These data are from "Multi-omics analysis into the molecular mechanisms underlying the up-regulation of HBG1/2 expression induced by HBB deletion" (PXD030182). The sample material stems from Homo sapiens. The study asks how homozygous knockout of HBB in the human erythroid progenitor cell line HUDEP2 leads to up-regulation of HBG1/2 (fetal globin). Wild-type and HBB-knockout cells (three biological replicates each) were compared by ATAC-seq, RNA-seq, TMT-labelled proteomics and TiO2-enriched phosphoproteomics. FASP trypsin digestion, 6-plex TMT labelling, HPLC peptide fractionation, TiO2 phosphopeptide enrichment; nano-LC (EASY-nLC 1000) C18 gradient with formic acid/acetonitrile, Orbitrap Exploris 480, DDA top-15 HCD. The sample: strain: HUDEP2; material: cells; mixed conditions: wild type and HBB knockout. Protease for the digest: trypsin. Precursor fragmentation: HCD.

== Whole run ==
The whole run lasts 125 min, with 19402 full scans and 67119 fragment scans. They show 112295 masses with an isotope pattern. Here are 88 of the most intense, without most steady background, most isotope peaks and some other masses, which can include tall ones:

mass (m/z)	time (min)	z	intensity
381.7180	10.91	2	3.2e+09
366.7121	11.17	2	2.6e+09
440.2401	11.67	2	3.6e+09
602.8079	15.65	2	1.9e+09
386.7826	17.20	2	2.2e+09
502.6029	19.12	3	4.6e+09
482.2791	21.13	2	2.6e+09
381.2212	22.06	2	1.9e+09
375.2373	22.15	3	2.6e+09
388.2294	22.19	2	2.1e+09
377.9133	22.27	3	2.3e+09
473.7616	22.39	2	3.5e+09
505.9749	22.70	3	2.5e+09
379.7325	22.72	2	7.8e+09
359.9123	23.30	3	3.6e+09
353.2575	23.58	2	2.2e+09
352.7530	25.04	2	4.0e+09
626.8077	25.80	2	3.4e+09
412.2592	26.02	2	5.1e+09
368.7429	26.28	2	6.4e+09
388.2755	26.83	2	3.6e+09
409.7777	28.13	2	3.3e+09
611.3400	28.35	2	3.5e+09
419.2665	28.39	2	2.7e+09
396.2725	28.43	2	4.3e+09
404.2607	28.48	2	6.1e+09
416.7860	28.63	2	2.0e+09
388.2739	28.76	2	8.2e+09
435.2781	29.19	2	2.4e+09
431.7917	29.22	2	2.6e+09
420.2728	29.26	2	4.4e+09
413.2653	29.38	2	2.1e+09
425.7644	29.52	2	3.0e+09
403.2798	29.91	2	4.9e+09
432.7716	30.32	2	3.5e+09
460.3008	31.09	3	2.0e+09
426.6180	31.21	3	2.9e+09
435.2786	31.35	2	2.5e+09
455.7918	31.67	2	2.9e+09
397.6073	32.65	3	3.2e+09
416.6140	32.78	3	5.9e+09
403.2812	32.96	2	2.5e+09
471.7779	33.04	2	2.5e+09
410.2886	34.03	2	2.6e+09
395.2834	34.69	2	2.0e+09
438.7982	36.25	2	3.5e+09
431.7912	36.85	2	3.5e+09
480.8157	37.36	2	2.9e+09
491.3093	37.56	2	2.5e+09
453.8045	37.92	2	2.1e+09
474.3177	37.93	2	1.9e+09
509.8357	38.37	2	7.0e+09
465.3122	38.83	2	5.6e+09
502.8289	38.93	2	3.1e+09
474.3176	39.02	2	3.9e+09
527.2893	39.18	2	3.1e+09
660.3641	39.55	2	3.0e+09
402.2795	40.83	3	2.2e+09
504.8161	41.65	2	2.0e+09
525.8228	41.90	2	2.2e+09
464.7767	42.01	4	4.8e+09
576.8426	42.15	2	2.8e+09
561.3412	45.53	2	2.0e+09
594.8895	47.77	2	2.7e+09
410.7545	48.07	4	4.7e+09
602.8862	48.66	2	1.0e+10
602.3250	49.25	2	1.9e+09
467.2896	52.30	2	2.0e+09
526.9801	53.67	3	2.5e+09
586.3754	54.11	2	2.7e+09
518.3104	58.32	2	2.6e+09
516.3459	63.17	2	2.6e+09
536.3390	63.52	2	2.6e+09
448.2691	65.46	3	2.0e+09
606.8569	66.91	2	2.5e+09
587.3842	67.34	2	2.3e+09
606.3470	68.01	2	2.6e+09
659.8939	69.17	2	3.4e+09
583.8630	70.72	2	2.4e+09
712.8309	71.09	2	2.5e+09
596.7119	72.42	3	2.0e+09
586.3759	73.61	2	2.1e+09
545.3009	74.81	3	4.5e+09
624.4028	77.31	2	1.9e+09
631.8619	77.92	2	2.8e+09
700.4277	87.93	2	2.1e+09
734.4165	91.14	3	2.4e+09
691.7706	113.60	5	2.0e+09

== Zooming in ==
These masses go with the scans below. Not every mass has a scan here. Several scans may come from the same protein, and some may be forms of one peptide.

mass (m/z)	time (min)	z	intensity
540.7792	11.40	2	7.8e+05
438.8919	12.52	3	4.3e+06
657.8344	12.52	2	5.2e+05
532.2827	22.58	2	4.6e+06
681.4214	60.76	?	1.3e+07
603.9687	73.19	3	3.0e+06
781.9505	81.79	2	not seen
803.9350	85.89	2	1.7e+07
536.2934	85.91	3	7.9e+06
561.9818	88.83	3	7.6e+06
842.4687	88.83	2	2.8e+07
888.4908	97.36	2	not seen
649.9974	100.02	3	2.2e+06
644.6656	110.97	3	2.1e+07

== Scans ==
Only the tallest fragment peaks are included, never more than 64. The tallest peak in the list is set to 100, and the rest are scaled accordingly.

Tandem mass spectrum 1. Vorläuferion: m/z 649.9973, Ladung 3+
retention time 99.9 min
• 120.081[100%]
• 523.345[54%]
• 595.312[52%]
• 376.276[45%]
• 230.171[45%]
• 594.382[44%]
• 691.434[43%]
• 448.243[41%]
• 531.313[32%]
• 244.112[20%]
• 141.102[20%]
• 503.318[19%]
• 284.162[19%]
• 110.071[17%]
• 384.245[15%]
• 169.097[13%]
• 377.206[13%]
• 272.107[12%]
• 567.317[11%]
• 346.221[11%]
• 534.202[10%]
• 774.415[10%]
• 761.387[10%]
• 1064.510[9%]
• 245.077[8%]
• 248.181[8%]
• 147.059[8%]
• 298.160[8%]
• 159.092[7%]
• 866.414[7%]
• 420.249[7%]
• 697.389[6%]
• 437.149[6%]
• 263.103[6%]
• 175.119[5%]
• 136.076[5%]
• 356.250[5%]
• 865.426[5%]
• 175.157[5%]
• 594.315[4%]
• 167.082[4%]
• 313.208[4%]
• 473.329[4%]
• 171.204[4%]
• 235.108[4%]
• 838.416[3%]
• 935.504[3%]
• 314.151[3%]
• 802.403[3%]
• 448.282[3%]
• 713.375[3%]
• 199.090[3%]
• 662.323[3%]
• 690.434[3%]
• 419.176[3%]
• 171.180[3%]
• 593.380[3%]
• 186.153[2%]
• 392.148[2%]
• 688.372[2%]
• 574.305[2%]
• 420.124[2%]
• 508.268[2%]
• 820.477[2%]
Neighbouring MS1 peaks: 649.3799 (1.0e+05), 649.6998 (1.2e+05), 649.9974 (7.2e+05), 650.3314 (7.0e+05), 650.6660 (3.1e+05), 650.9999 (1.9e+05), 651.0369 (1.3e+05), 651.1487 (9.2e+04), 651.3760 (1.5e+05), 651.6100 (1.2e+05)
Fragment ions: 120.081 imm. F | 141.102 int(PA-CO) | 169.097 int(PA) | 230.171 cleaved tag | 235.108 int(FD-CO) | 244.112 int(PC[+71.0371]-CO) | 245.077 int(DE) | 263.103 int(FD) | 272.107 int(PC[+71.0371]) | 346.221 y4^2+ | 376.276 y1 | 377.206 b1 | 384.245 b2-CH4SO | 392.148 int(FDE) | 419.176 int(FPC[+71.0371]) | 420.249 a2 | 437.149 int(C[+71.0371]FD) | 448.243 b2 | 523.345 y2 | 531.313 b3-CH4SO | 534.202 int(PC[+71.0371]FD) | 567.317 a3 | 594.382 y3 | 595.312 b3 | 691.434 y4 | 820.477 y5 | 838.416 a5 | 866.414 b5 | 935.504 y6 | 1064.510 b7-CH4SO
Proposed peptide: [+229.1629]-M[+15.9949]AFPC[+71.0371]FDEPAFK[+229.1629]
How sure: 90%
Source protein: Endoplasmic reticulum aminopeptidase 1 (ERAP1, Q9NZ08)

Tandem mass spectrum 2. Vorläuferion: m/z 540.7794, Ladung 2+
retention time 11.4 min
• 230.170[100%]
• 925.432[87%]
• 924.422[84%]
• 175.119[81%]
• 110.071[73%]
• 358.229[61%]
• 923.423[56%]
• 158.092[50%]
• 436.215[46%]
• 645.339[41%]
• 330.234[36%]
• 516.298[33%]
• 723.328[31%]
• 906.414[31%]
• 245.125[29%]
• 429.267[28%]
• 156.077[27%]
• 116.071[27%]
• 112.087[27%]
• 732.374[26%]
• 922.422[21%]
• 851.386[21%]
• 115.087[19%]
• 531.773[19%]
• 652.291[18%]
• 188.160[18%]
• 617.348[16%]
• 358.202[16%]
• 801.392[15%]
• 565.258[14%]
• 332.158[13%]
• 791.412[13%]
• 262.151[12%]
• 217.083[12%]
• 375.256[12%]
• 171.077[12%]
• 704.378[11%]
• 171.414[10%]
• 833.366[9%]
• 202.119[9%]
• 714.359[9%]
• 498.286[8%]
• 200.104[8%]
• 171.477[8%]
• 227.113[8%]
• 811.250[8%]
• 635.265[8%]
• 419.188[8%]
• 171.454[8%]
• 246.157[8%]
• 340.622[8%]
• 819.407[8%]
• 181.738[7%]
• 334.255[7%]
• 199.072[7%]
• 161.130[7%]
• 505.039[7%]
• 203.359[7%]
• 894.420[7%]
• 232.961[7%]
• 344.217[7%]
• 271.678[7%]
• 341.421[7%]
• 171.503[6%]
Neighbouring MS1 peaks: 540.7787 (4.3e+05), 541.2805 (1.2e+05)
Fragment ions: 112.087 imm. R-NH3 | 158.092 y1-NH3 | 175.119 y1 | 199.072 int(SE-H2O) | 217.083 int(SE) | 230.170 cleaved tag | 245.125 y2-NH3 | 262.151 y2 | 330.234 a1 | 332.158 y3-NH3 | 358.229 b1 | 419.188 y4-NH3 | 429.267 b2 | 436.215 y4 | 498.286 b3-H2O | 516.298 b3 | 531.773 precursor-H2O^2+ | 565.258 y5 | 617.348 a4 | 635.265 y6-NH3 | 645.339 b4 | 652.291 y6 | 704.378 a5 | 714.359 b5-H2O | 723.328 y7 | 732.374 b5 | 791.412 a6 | 801.392 b6-H2O | 819.407 b6
Proposed peptide: (tmt)-QASESSSR
How sure: 99%
Source protein: Uridine-cytidine kinase 2 (UCK2, Q9BZX2)

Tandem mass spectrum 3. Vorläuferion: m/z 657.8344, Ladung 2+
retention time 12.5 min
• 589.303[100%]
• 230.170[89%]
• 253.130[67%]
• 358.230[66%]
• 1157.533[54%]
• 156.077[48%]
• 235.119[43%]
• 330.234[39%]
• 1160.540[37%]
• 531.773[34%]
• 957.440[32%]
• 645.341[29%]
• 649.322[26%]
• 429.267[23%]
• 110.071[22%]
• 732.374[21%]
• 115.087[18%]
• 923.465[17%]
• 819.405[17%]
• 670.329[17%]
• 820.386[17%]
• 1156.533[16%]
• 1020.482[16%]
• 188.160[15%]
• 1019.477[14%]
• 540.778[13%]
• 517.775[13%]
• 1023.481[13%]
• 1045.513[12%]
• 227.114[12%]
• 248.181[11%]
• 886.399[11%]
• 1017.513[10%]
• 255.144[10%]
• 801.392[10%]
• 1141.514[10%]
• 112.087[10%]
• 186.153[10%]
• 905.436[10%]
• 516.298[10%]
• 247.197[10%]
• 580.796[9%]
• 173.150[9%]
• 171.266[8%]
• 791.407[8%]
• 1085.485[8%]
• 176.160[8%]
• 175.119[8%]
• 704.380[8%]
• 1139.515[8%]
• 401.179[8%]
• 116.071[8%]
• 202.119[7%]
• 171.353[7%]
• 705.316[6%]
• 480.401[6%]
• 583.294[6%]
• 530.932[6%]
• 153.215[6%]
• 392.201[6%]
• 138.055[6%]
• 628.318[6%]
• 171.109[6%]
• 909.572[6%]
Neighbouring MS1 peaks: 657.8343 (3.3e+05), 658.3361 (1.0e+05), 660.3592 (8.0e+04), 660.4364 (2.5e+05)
Relative to scan 2, this peptide measures about 234.11 Da heavier. Recurring here: scan 2's b1, b2, b3, b4, b5 and b6. Shifted by that mass: scan 2's y4 to 670.329 (y6 here), y6 to 886.399 (y8 here), y7 to 957.440 (y9 here).
Fragment ions: 110.071 imm. H | 112.087 imm. R-NH3 | 156.077 y1 | 230.170 cleaved tag | 235.119 y2-H2O | 253.130 y2 | 330.234 a1 | 358.230 b1 | 392.201 y3-NH3 | 429.267 b2 | 516.298 b3 | 531.773 b8^2+ | 583.294 y5 | 628.318 b4-NH3 | 645.341 b4 | 649.322 precursor-NH3^2+ | 670.329 y6 | 704.380 a5 | 732.374 b5 | 791.407 a6 | 801.392 b6-H2O | 819.405 b6 | 886.399 y8 | 957.440 y9 | 1045.513 b8-NH3
Proposed peptide: (tmt)-QASESSSRPH
How sure: 99%
Source protein: Uridine-cytidine kinase 2 (UCK2, Q9BZX2)

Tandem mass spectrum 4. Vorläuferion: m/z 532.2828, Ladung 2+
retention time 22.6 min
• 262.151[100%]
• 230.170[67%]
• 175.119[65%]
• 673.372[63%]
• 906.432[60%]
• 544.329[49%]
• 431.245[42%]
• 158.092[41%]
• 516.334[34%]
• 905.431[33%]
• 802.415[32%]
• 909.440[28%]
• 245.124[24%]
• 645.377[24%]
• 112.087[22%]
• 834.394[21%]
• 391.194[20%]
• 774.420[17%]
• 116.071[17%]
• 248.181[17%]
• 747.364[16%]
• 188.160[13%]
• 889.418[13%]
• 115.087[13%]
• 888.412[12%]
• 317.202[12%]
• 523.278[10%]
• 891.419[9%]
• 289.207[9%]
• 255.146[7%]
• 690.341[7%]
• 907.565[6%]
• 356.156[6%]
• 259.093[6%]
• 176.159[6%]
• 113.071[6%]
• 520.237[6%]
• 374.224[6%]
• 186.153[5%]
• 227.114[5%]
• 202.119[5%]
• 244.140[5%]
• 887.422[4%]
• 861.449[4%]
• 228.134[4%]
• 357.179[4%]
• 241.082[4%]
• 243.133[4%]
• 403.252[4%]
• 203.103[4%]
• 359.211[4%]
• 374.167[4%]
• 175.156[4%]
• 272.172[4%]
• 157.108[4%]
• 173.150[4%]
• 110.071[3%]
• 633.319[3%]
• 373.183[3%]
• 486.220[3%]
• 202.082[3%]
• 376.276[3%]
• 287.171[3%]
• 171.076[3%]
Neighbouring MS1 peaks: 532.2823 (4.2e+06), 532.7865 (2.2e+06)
Fragment ions: 112.087 imm. R-NH3 | 157.108 y1-H2O | 158.092 y1-NH3 | 175.119 y1 | 228.134 int(GGL) | 230.170 cleaved tag | 241.082 int(EE-H2O) | 243.133 int(LE) | 244.140 y2-H2O | 245.124 y2-NH3 | 259.093 int(EE) | 262.151 y2 | 289.207 a1 | 317.202 b1 | 357.179 int(GGLE) | 373.183 y3-H2O | 374.167 y3-NH3 | 374.224 b2 | 391.194 y3 | 403.252 a3 | 431.245 b3 | 516.334 a4 | 520.237 y4 | 523.278 precursor-H2O^2+ | 544.329 b4 | 633.319 y5 | 645.377 a5 | 673.372 b5 | 690.341 y6 | 747.364 y7 | 774.420 a6 | 802.415 b6
Proposed peptide: (tmt)-SGGLEESR
How sure: 99%
Source protein: Zinc finger SWIM domain-containing protein 8 (ZSWIM8, A7E2V4)

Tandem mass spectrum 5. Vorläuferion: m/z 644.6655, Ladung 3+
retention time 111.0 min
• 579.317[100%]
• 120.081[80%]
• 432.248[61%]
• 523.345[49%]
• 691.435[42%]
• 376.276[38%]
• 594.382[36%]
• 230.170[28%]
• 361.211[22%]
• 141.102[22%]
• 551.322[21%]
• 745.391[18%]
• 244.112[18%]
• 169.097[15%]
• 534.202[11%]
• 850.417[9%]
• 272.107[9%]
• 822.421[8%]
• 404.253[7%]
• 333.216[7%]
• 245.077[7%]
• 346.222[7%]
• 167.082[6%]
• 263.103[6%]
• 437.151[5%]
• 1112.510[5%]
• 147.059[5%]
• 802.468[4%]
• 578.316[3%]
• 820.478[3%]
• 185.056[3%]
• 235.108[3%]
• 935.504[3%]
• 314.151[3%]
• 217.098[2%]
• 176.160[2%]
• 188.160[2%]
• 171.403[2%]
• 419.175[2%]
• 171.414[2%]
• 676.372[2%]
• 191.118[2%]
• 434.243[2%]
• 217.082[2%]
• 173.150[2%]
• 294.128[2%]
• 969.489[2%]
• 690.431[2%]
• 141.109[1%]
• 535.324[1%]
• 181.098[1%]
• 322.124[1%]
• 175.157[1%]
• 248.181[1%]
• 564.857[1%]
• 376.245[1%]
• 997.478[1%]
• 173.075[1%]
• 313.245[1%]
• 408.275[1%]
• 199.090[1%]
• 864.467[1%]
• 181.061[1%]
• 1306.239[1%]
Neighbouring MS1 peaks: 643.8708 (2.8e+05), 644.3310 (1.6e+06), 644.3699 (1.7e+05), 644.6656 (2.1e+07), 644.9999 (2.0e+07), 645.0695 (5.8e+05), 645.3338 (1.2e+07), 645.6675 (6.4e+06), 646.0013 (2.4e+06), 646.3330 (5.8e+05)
Compared with scan 1, this peptide measures about 16.00 Da lighter. The peaks in common include that scan's y1, y2, y3, y4, y4^2+, y5 and y6. Moved by the same mass: that scan's b1 to 361.211, b2 to 432.248, b3 to 579.317, b5 to 850.417.
Fragment ions: 120.081 imm. F | 141.102 int(PA-CO) | 169.097 int(PA) | 217.082 int(DE-CO) | 230.170 cleaved tag | 235.108 int(FD-CO) | 244.112 int(PC[+71.0371]-CO) | 245.077 int(DE) | 263.103 int(FD) | 272.107 int(PC[+71.0371]) | 294.128 int(C[+71.0371]F-CO) | 322.124 int(C[+71.0371]F) | 333.216 a1 | 346.222 y4^2+ | 361.211 b1 | 376.276 y1 | 404.253 a2 | 419.175 int(FPC[+71.0371]) | 432.248 b2 | 437.151 int(C[+71.0371]FD) | 523.345 y2 | 534.202 int(PC[+71.0371]FD) | 551.322 a3 | 579.317 b3 | 594.382 y3 | 676.372 b4 | 691.435 y4 | 802.468 y5-H2O | 820.478 y5 | 822.421 a5 | 850.417 b5 | 935.504 y6 | 969.489 a6 | 997.478 b6 | 1112.510 b7
Proposed peptide: [+229.1629]-MAFPC[+71.0371]FDEPAFK[+229.1629]
How sure: 90%
Source protein: Endoplasmic reticulum aminopeptidase 1 (ERAP1, Q9NZ08)

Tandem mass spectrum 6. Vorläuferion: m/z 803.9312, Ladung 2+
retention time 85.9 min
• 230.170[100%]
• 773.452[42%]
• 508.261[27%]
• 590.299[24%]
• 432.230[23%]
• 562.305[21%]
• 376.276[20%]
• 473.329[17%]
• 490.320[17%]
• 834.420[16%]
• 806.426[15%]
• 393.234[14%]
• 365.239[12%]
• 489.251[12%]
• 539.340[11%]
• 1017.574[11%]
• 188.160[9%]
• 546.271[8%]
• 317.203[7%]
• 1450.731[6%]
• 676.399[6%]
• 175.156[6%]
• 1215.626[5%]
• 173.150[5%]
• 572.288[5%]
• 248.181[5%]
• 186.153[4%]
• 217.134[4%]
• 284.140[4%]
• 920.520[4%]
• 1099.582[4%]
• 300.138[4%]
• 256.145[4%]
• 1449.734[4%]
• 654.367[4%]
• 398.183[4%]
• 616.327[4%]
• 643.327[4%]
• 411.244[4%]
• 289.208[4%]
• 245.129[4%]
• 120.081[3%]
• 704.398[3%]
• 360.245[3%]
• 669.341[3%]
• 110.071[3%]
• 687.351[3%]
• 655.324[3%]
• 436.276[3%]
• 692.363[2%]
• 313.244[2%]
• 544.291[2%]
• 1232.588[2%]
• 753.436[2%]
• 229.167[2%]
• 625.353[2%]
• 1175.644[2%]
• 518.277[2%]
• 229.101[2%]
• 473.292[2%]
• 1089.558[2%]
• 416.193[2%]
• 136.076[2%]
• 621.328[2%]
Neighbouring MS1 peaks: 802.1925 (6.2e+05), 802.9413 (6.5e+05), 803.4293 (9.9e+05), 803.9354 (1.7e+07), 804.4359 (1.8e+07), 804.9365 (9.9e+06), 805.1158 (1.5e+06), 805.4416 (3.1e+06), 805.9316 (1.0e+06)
Fragment ions: 120.081 imm. F | 230.170 cleaved tag | 289.208 a1 | 317.203 b1 | 376.276 y1 | 398.183 int(PWN) | 432.230 b2 | 473.292 y2-NH3 | 489.251 b3 | 490.320 y2 | 562.305 a4 | 572.288 b4-H2O | 590.299 b4 | 669.341 b5-H2O | 676.399 y3 | 687.351 b5 | 773.452 y4 | 806.426 a6 | 834.420 b6 | 920.520 y5 | 1017.574 y6 | 1175.644 y8
Proposed peptide: (tmt)-SDGTPFPWNK(tmt)
How sure: 90%
Source protein: Endoplasmic reticulum aminopeptidase 1 (ERAP1, Q9NZ08)

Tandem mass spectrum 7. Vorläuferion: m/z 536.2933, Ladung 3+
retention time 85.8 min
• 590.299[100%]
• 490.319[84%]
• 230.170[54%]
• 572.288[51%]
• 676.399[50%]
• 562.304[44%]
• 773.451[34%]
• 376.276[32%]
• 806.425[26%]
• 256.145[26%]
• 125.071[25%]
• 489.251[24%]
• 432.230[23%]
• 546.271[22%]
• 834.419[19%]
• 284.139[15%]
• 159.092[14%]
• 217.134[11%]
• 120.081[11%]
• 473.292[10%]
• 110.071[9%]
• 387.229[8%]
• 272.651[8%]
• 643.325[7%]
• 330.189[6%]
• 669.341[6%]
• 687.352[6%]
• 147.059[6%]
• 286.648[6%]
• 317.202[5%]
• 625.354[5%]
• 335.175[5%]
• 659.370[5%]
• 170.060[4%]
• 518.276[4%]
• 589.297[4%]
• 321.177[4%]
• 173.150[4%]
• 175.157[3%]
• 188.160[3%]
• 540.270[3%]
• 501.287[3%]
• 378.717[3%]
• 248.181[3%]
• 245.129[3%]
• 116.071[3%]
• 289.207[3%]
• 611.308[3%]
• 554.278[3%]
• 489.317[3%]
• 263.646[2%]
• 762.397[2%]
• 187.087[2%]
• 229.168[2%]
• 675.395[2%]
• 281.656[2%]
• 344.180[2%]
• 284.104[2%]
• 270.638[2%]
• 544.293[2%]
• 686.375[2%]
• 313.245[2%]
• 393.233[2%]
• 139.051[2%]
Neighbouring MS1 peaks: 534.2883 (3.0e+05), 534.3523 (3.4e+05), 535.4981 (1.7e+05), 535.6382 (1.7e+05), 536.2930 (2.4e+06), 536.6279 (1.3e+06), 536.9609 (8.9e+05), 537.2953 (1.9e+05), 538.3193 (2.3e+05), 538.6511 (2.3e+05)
Same neutral mass as scan 6, at another charge and at about the same time. The peaks in common include that scan's b3, b4, b5, b6, y1, y2, y3 and y4.
Fragment ions: 120.081 imm. F | 159.092 imm. W | 217.134 int(PF-CO) | 230.170 cleaved tag | 245.129 int(PF) | 256.145 int(PW-CO) | 284.139 int(PW) | 289.207 a1 | 317.202 b1 | 330.189 y3-NH3^2+ | 376.276 y1 | 378.717 y4-NH3^2+ | 387.229 y4^2+ | 432.230 b2 | 473.292 y2-NH3 | 489.251 b3 | 490.319 y2 | 562.304 a4 | 572.288 b4-H2O | 590.299 b4 | 659.370 y3-NH3 | 669.341 b5-H2O | 676.399 y3 | 687.352 b5 | 773.451 y4 | 806.425 a6 | 834.419 b6
Proposed peptide: (tmt)-SDGTPFPWNK(tmt)
How sure: 99%
Source protein: Endoplasmic reticulum aminopeptidase 1 (ERAP1, Q9NZ08)

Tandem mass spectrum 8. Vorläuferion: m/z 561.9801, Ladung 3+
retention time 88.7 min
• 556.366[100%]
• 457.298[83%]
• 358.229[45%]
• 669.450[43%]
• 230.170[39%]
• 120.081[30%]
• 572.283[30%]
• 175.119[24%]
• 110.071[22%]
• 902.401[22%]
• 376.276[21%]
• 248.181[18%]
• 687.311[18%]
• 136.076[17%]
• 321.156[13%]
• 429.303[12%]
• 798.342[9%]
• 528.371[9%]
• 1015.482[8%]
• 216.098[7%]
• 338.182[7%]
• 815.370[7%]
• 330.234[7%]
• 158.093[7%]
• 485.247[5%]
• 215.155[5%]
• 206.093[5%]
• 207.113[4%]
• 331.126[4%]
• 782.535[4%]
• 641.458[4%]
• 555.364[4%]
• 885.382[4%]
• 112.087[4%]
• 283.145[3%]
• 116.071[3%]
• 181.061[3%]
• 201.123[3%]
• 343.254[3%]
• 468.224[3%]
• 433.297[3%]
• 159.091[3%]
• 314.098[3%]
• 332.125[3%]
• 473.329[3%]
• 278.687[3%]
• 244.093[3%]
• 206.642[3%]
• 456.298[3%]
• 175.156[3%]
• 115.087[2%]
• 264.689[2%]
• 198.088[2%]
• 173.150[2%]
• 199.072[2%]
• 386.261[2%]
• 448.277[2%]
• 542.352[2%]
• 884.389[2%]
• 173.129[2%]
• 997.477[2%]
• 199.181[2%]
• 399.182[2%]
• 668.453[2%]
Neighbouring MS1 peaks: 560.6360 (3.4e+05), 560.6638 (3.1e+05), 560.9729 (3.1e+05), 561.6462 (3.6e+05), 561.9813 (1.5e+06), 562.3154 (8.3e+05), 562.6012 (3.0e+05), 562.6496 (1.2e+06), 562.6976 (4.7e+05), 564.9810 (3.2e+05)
Fragment ions: 112.087 imm. R-NH3 | 120.081 imm. F | 136.076 imm. Y | 158.093 y1-NH3 | 173.129 int(LS-CO) | 175.119 y1 | 198.088 int(SQ-H2O) | 201.123 int(LS) | 216.098 int(SQ) | 230.170 cleaved tag | 244.093 int(QD) | 321.156 y2-NH3 | 330.234 a1 | 331.126 int(SQD) | 338.182 y2 | 358.229 b1 | 399.182 y6-H2O^2+ | 429.303 a2 | 457.298 b2 | 468.224 y3-NH3 | 485.247 y3 | 528.371 a3 | 556.366 b3 | 572.283 y4 | 641.458 a4 | 669.450 b4 | 687.311 y5 | 782.535 b5 | 798.342 y6-NH3 | 815.370 y6 | 884.389 y7-H2O | 885.382 y7-NH3 | 902.401 y7 | 997.477 y8-H2O | 1015.482 y8
Proposed peptide: (tmt)-QVVILSQDSFYR
How sure: 99%
Source protein: Uridine-cytidine kinase 2 (UCK2, Q9BZX2)

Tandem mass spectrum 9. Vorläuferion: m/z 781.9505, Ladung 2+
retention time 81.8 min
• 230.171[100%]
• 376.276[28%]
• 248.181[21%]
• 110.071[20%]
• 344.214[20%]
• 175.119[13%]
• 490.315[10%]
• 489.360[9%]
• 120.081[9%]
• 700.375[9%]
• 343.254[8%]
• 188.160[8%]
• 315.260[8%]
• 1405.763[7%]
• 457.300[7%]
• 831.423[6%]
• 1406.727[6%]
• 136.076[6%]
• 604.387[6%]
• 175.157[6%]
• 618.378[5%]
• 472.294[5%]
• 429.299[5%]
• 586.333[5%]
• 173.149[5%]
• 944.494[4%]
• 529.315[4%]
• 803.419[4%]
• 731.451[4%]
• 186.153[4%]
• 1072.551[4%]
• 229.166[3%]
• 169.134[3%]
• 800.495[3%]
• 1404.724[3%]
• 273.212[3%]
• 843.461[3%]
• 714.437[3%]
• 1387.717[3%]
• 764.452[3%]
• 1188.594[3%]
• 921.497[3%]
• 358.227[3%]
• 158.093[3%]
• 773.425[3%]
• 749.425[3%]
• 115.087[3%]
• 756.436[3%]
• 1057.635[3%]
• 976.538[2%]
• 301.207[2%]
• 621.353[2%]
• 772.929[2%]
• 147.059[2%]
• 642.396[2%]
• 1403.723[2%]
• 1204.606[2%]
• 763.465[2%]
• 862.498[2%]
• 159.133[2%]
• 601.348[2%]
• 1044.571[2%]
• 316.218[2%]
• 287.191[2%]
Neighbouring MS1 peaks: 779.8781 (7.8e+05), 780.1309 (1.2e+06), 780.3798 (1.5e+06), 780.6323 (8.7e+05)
Fragment ions: 230.171 cleaved tag | 315.260 a1 | 343.254 b1 | 376.276 y1 | 472.294 b2 | 490.315 y2 | 529.315 b3 | 621.353 y3 | 642.396 b4 | 756.436 b6 | 772.929 precursor-H2O^2+ | 773.425 precursor-NH3^2+ | 843.461 b7 | 921.497 y7
Proposed peptide: (tmt)-IEGLGGSVMNK(tmt)
How sure: 98%
Source protein: Protein phosphatase 1D (PPM1D, O15297)
Likely co-fragmented peptide: (tmt)-NIENMLQNK(tmt)/2 at m/z 781.44, with 586.333 b3 | 700.375 b4 | 731.451 y4 | 862.498 y5 | 944.494 b6 | 976.538 y6 | 1072.551 b7

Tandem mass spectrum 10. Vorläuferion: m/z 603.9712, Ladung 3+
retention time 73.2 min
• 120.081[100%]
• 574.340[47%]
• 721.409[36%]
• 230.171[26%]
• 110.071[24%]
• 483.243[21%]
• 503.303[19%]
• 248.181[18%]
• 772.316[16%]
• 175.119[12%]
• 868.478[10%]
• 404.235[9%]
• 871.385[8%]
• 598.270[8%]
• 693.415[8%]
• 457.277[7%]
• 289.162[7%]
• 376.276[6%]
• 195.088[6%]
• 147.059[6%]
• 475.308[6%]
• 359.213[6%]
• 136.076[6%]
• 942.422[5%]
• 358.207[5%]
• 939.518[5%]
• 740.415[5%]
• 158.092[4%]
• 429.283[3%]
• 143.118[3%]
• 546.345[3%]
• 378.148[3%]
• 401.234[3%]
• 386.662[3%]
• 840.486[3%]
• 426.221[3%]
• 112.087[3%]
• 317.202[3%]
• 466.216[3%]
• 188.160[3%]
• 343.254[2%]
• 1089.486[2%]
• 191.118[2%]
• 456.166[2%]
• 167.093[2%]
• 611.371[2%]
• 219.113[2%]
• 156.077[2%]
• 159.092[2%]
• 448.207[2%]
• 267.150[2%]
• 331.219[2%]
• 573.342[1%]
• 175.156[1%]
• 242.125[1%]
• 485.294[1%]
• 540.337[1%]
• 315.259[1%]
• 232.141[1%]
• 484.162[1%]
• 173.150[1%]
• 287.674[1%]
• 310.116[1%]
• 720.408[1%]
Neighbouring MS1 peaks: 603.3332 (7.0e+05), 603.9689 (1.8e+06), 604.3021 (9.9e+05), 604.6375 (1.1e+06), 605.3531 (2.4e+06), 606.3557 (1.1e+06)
Fragment ions: 110.071 imm. H | 112.087 imm. R-NH3 | 120.081 imm. F | 158.092 y1-NH3 | 167.093 int(GH-CO) | 175.119 y1 | 191.118 int(AF-CO) | 195.088 int(GH) | 219.113 int(AF) | 230.171 cleaved tag | 232.141 y2 | 242.125 y5^2+ | 289.162 y3 | 310.116 int(DGH) | 317.202 b1 | 378.148 y7-NH3^2+ | 386.662 y7^2+ | 404.235 b2 | 426.221 y4 | 466.216 y5-NH3 | 475.308 a3 | 483.243 y5 | 484.162 int(C[+71.0371]DGH) | 485.294 b3-H2O | 503.303 b3 | 546.345 a4 | 574.340 b4 | 598.270 y6 | 693.415 a5 | 721.409 b5 | 772.316 y7 | 840.486 a6 | 868.478 b6 | 871.385 y8 | 939.518 b7 | 942.422 y9 | 1089.486 y10
Proposed peptide: [+229.1629]-SSVAFFAVC[+71.0371]DGHGGR
How sure: 90%
Source protein: Protein phosphatase 1D (PPM1D, O15297)

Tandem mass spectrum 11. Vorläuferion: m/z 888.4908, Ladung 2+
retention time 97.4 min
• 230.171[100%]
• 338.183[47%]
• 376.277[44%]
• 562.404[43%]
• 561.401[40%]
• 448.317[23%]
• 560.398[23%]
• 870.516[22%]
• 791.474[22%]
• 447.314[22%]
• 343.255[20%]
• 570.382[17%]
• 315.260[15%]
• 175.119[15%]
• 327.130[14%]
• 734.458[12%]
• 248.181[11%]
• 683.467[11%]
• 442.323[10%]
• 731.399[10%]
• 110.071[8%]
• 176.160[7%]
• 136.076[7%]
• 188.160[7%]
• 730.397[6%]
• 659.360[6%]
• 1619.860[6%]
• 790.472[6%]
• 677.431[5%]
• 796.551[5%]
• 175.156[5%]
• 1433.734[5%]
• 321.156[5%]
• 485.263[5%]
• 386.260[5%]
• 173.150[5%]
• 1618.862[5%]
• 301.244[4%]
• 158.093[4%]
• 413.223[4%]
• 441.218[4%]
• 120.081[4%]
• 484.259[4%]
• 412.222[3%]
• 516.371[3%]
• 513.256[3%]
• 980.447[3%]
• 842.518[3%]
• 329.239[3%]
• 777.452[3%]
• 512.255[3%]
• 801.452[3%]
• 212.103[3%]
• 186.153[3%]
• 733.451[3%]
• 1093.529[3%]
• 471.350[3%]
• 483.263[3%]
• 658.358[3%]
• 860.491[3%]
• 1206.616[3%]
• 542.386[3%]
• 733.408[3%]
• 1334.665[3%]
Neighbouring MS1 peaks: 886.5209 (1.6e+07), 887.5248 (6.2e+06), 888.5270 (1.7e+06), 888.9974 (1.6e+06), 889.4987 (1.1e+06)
Fragment ions: 136.076 imm. Y | 158.093 y1-NH3 | 175.119 y1 | 230.171 cleaved tag | 315.260 a1 | 321.156 y2-NH3 | 338.183 y2 | 343.255 b1 | 442.323 b2 | 542.386 a3 | 570.382 b3 | 683.467 b4 | 796.551 b5 | 980.447 y8 | 1093.529 y9 | 1206.616 y10 | 1334.665 y11 | 1433.734 y12
Proposed peptide: (tmt)-IVQLLGQNEVDYR
How sure: 90%
Source protein: Uridine-cytidine kinase 2 (UCK2, Q9BZX2)

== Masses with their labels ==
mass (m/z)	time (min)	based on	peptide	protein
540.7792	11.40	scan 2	(tmt)-QASESSSR	UCK2
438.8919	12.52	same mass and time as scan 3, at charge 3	(tmt)-QASESSSRPH	UCK2
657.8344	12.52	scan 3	(tmt)-QASESSSRPH	UCK2
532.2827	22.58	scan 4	(tmt)-SGGLEESR	ZSWIM8
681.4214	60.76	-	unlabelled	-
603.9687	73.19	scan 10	[+229.1629]-SSVAFFAVC[+71.0371]DGHGGR	PPM1D
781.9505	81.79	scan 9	(tmt)-IEGLGGSVMNK(tmt)	PPM1D
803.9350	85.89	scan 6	(tmt)-SDGTPFPWNK(tmt)	ERAP1
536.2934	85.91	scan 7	(tmt)-SDGTPFPWNK(tmt)	ERAP1
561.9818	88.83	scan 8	(tmt)-QVVILSQDSFYR	UCK2
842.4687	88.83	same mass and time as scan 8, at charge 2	(tmt)-QVVILSQDSFYR	UCK2
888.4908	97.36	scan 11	(tmt)-IVQLLGQNEVDYR	UCK2
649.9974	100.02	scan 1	[+229.1629]-M[+15.9949]AFPC[+71.0371]FDEPAFK[+229.1629]	ERAP1
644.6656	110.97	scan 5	[+229.1629]-MAFPC[+71.0371]FDEPAFK[+229.1629]	ERAP1

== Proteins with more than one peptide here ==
- Scans 1, 5, 6 and 7: 2 peptides of Endoplasmic reticulum aminopeptidase 1 (ERAP1, Q9NZ08). These scans cover residues 42-51 and 189-200 of its 941 residues.
- Scans 2, 3, 8 and 11: 4 peptides of Uridine-cytidine kinase 2 (UCK2, Q9BZX2). These scans cover residues 40-52, 55-66 and 252-261 of its 261 residues.
- Scans 9 and 10: 2 peptides of Protein phosphatase 1D (PPM1D, O15297). These scans cover residues 96-110 and 228-238 of its 605 residues.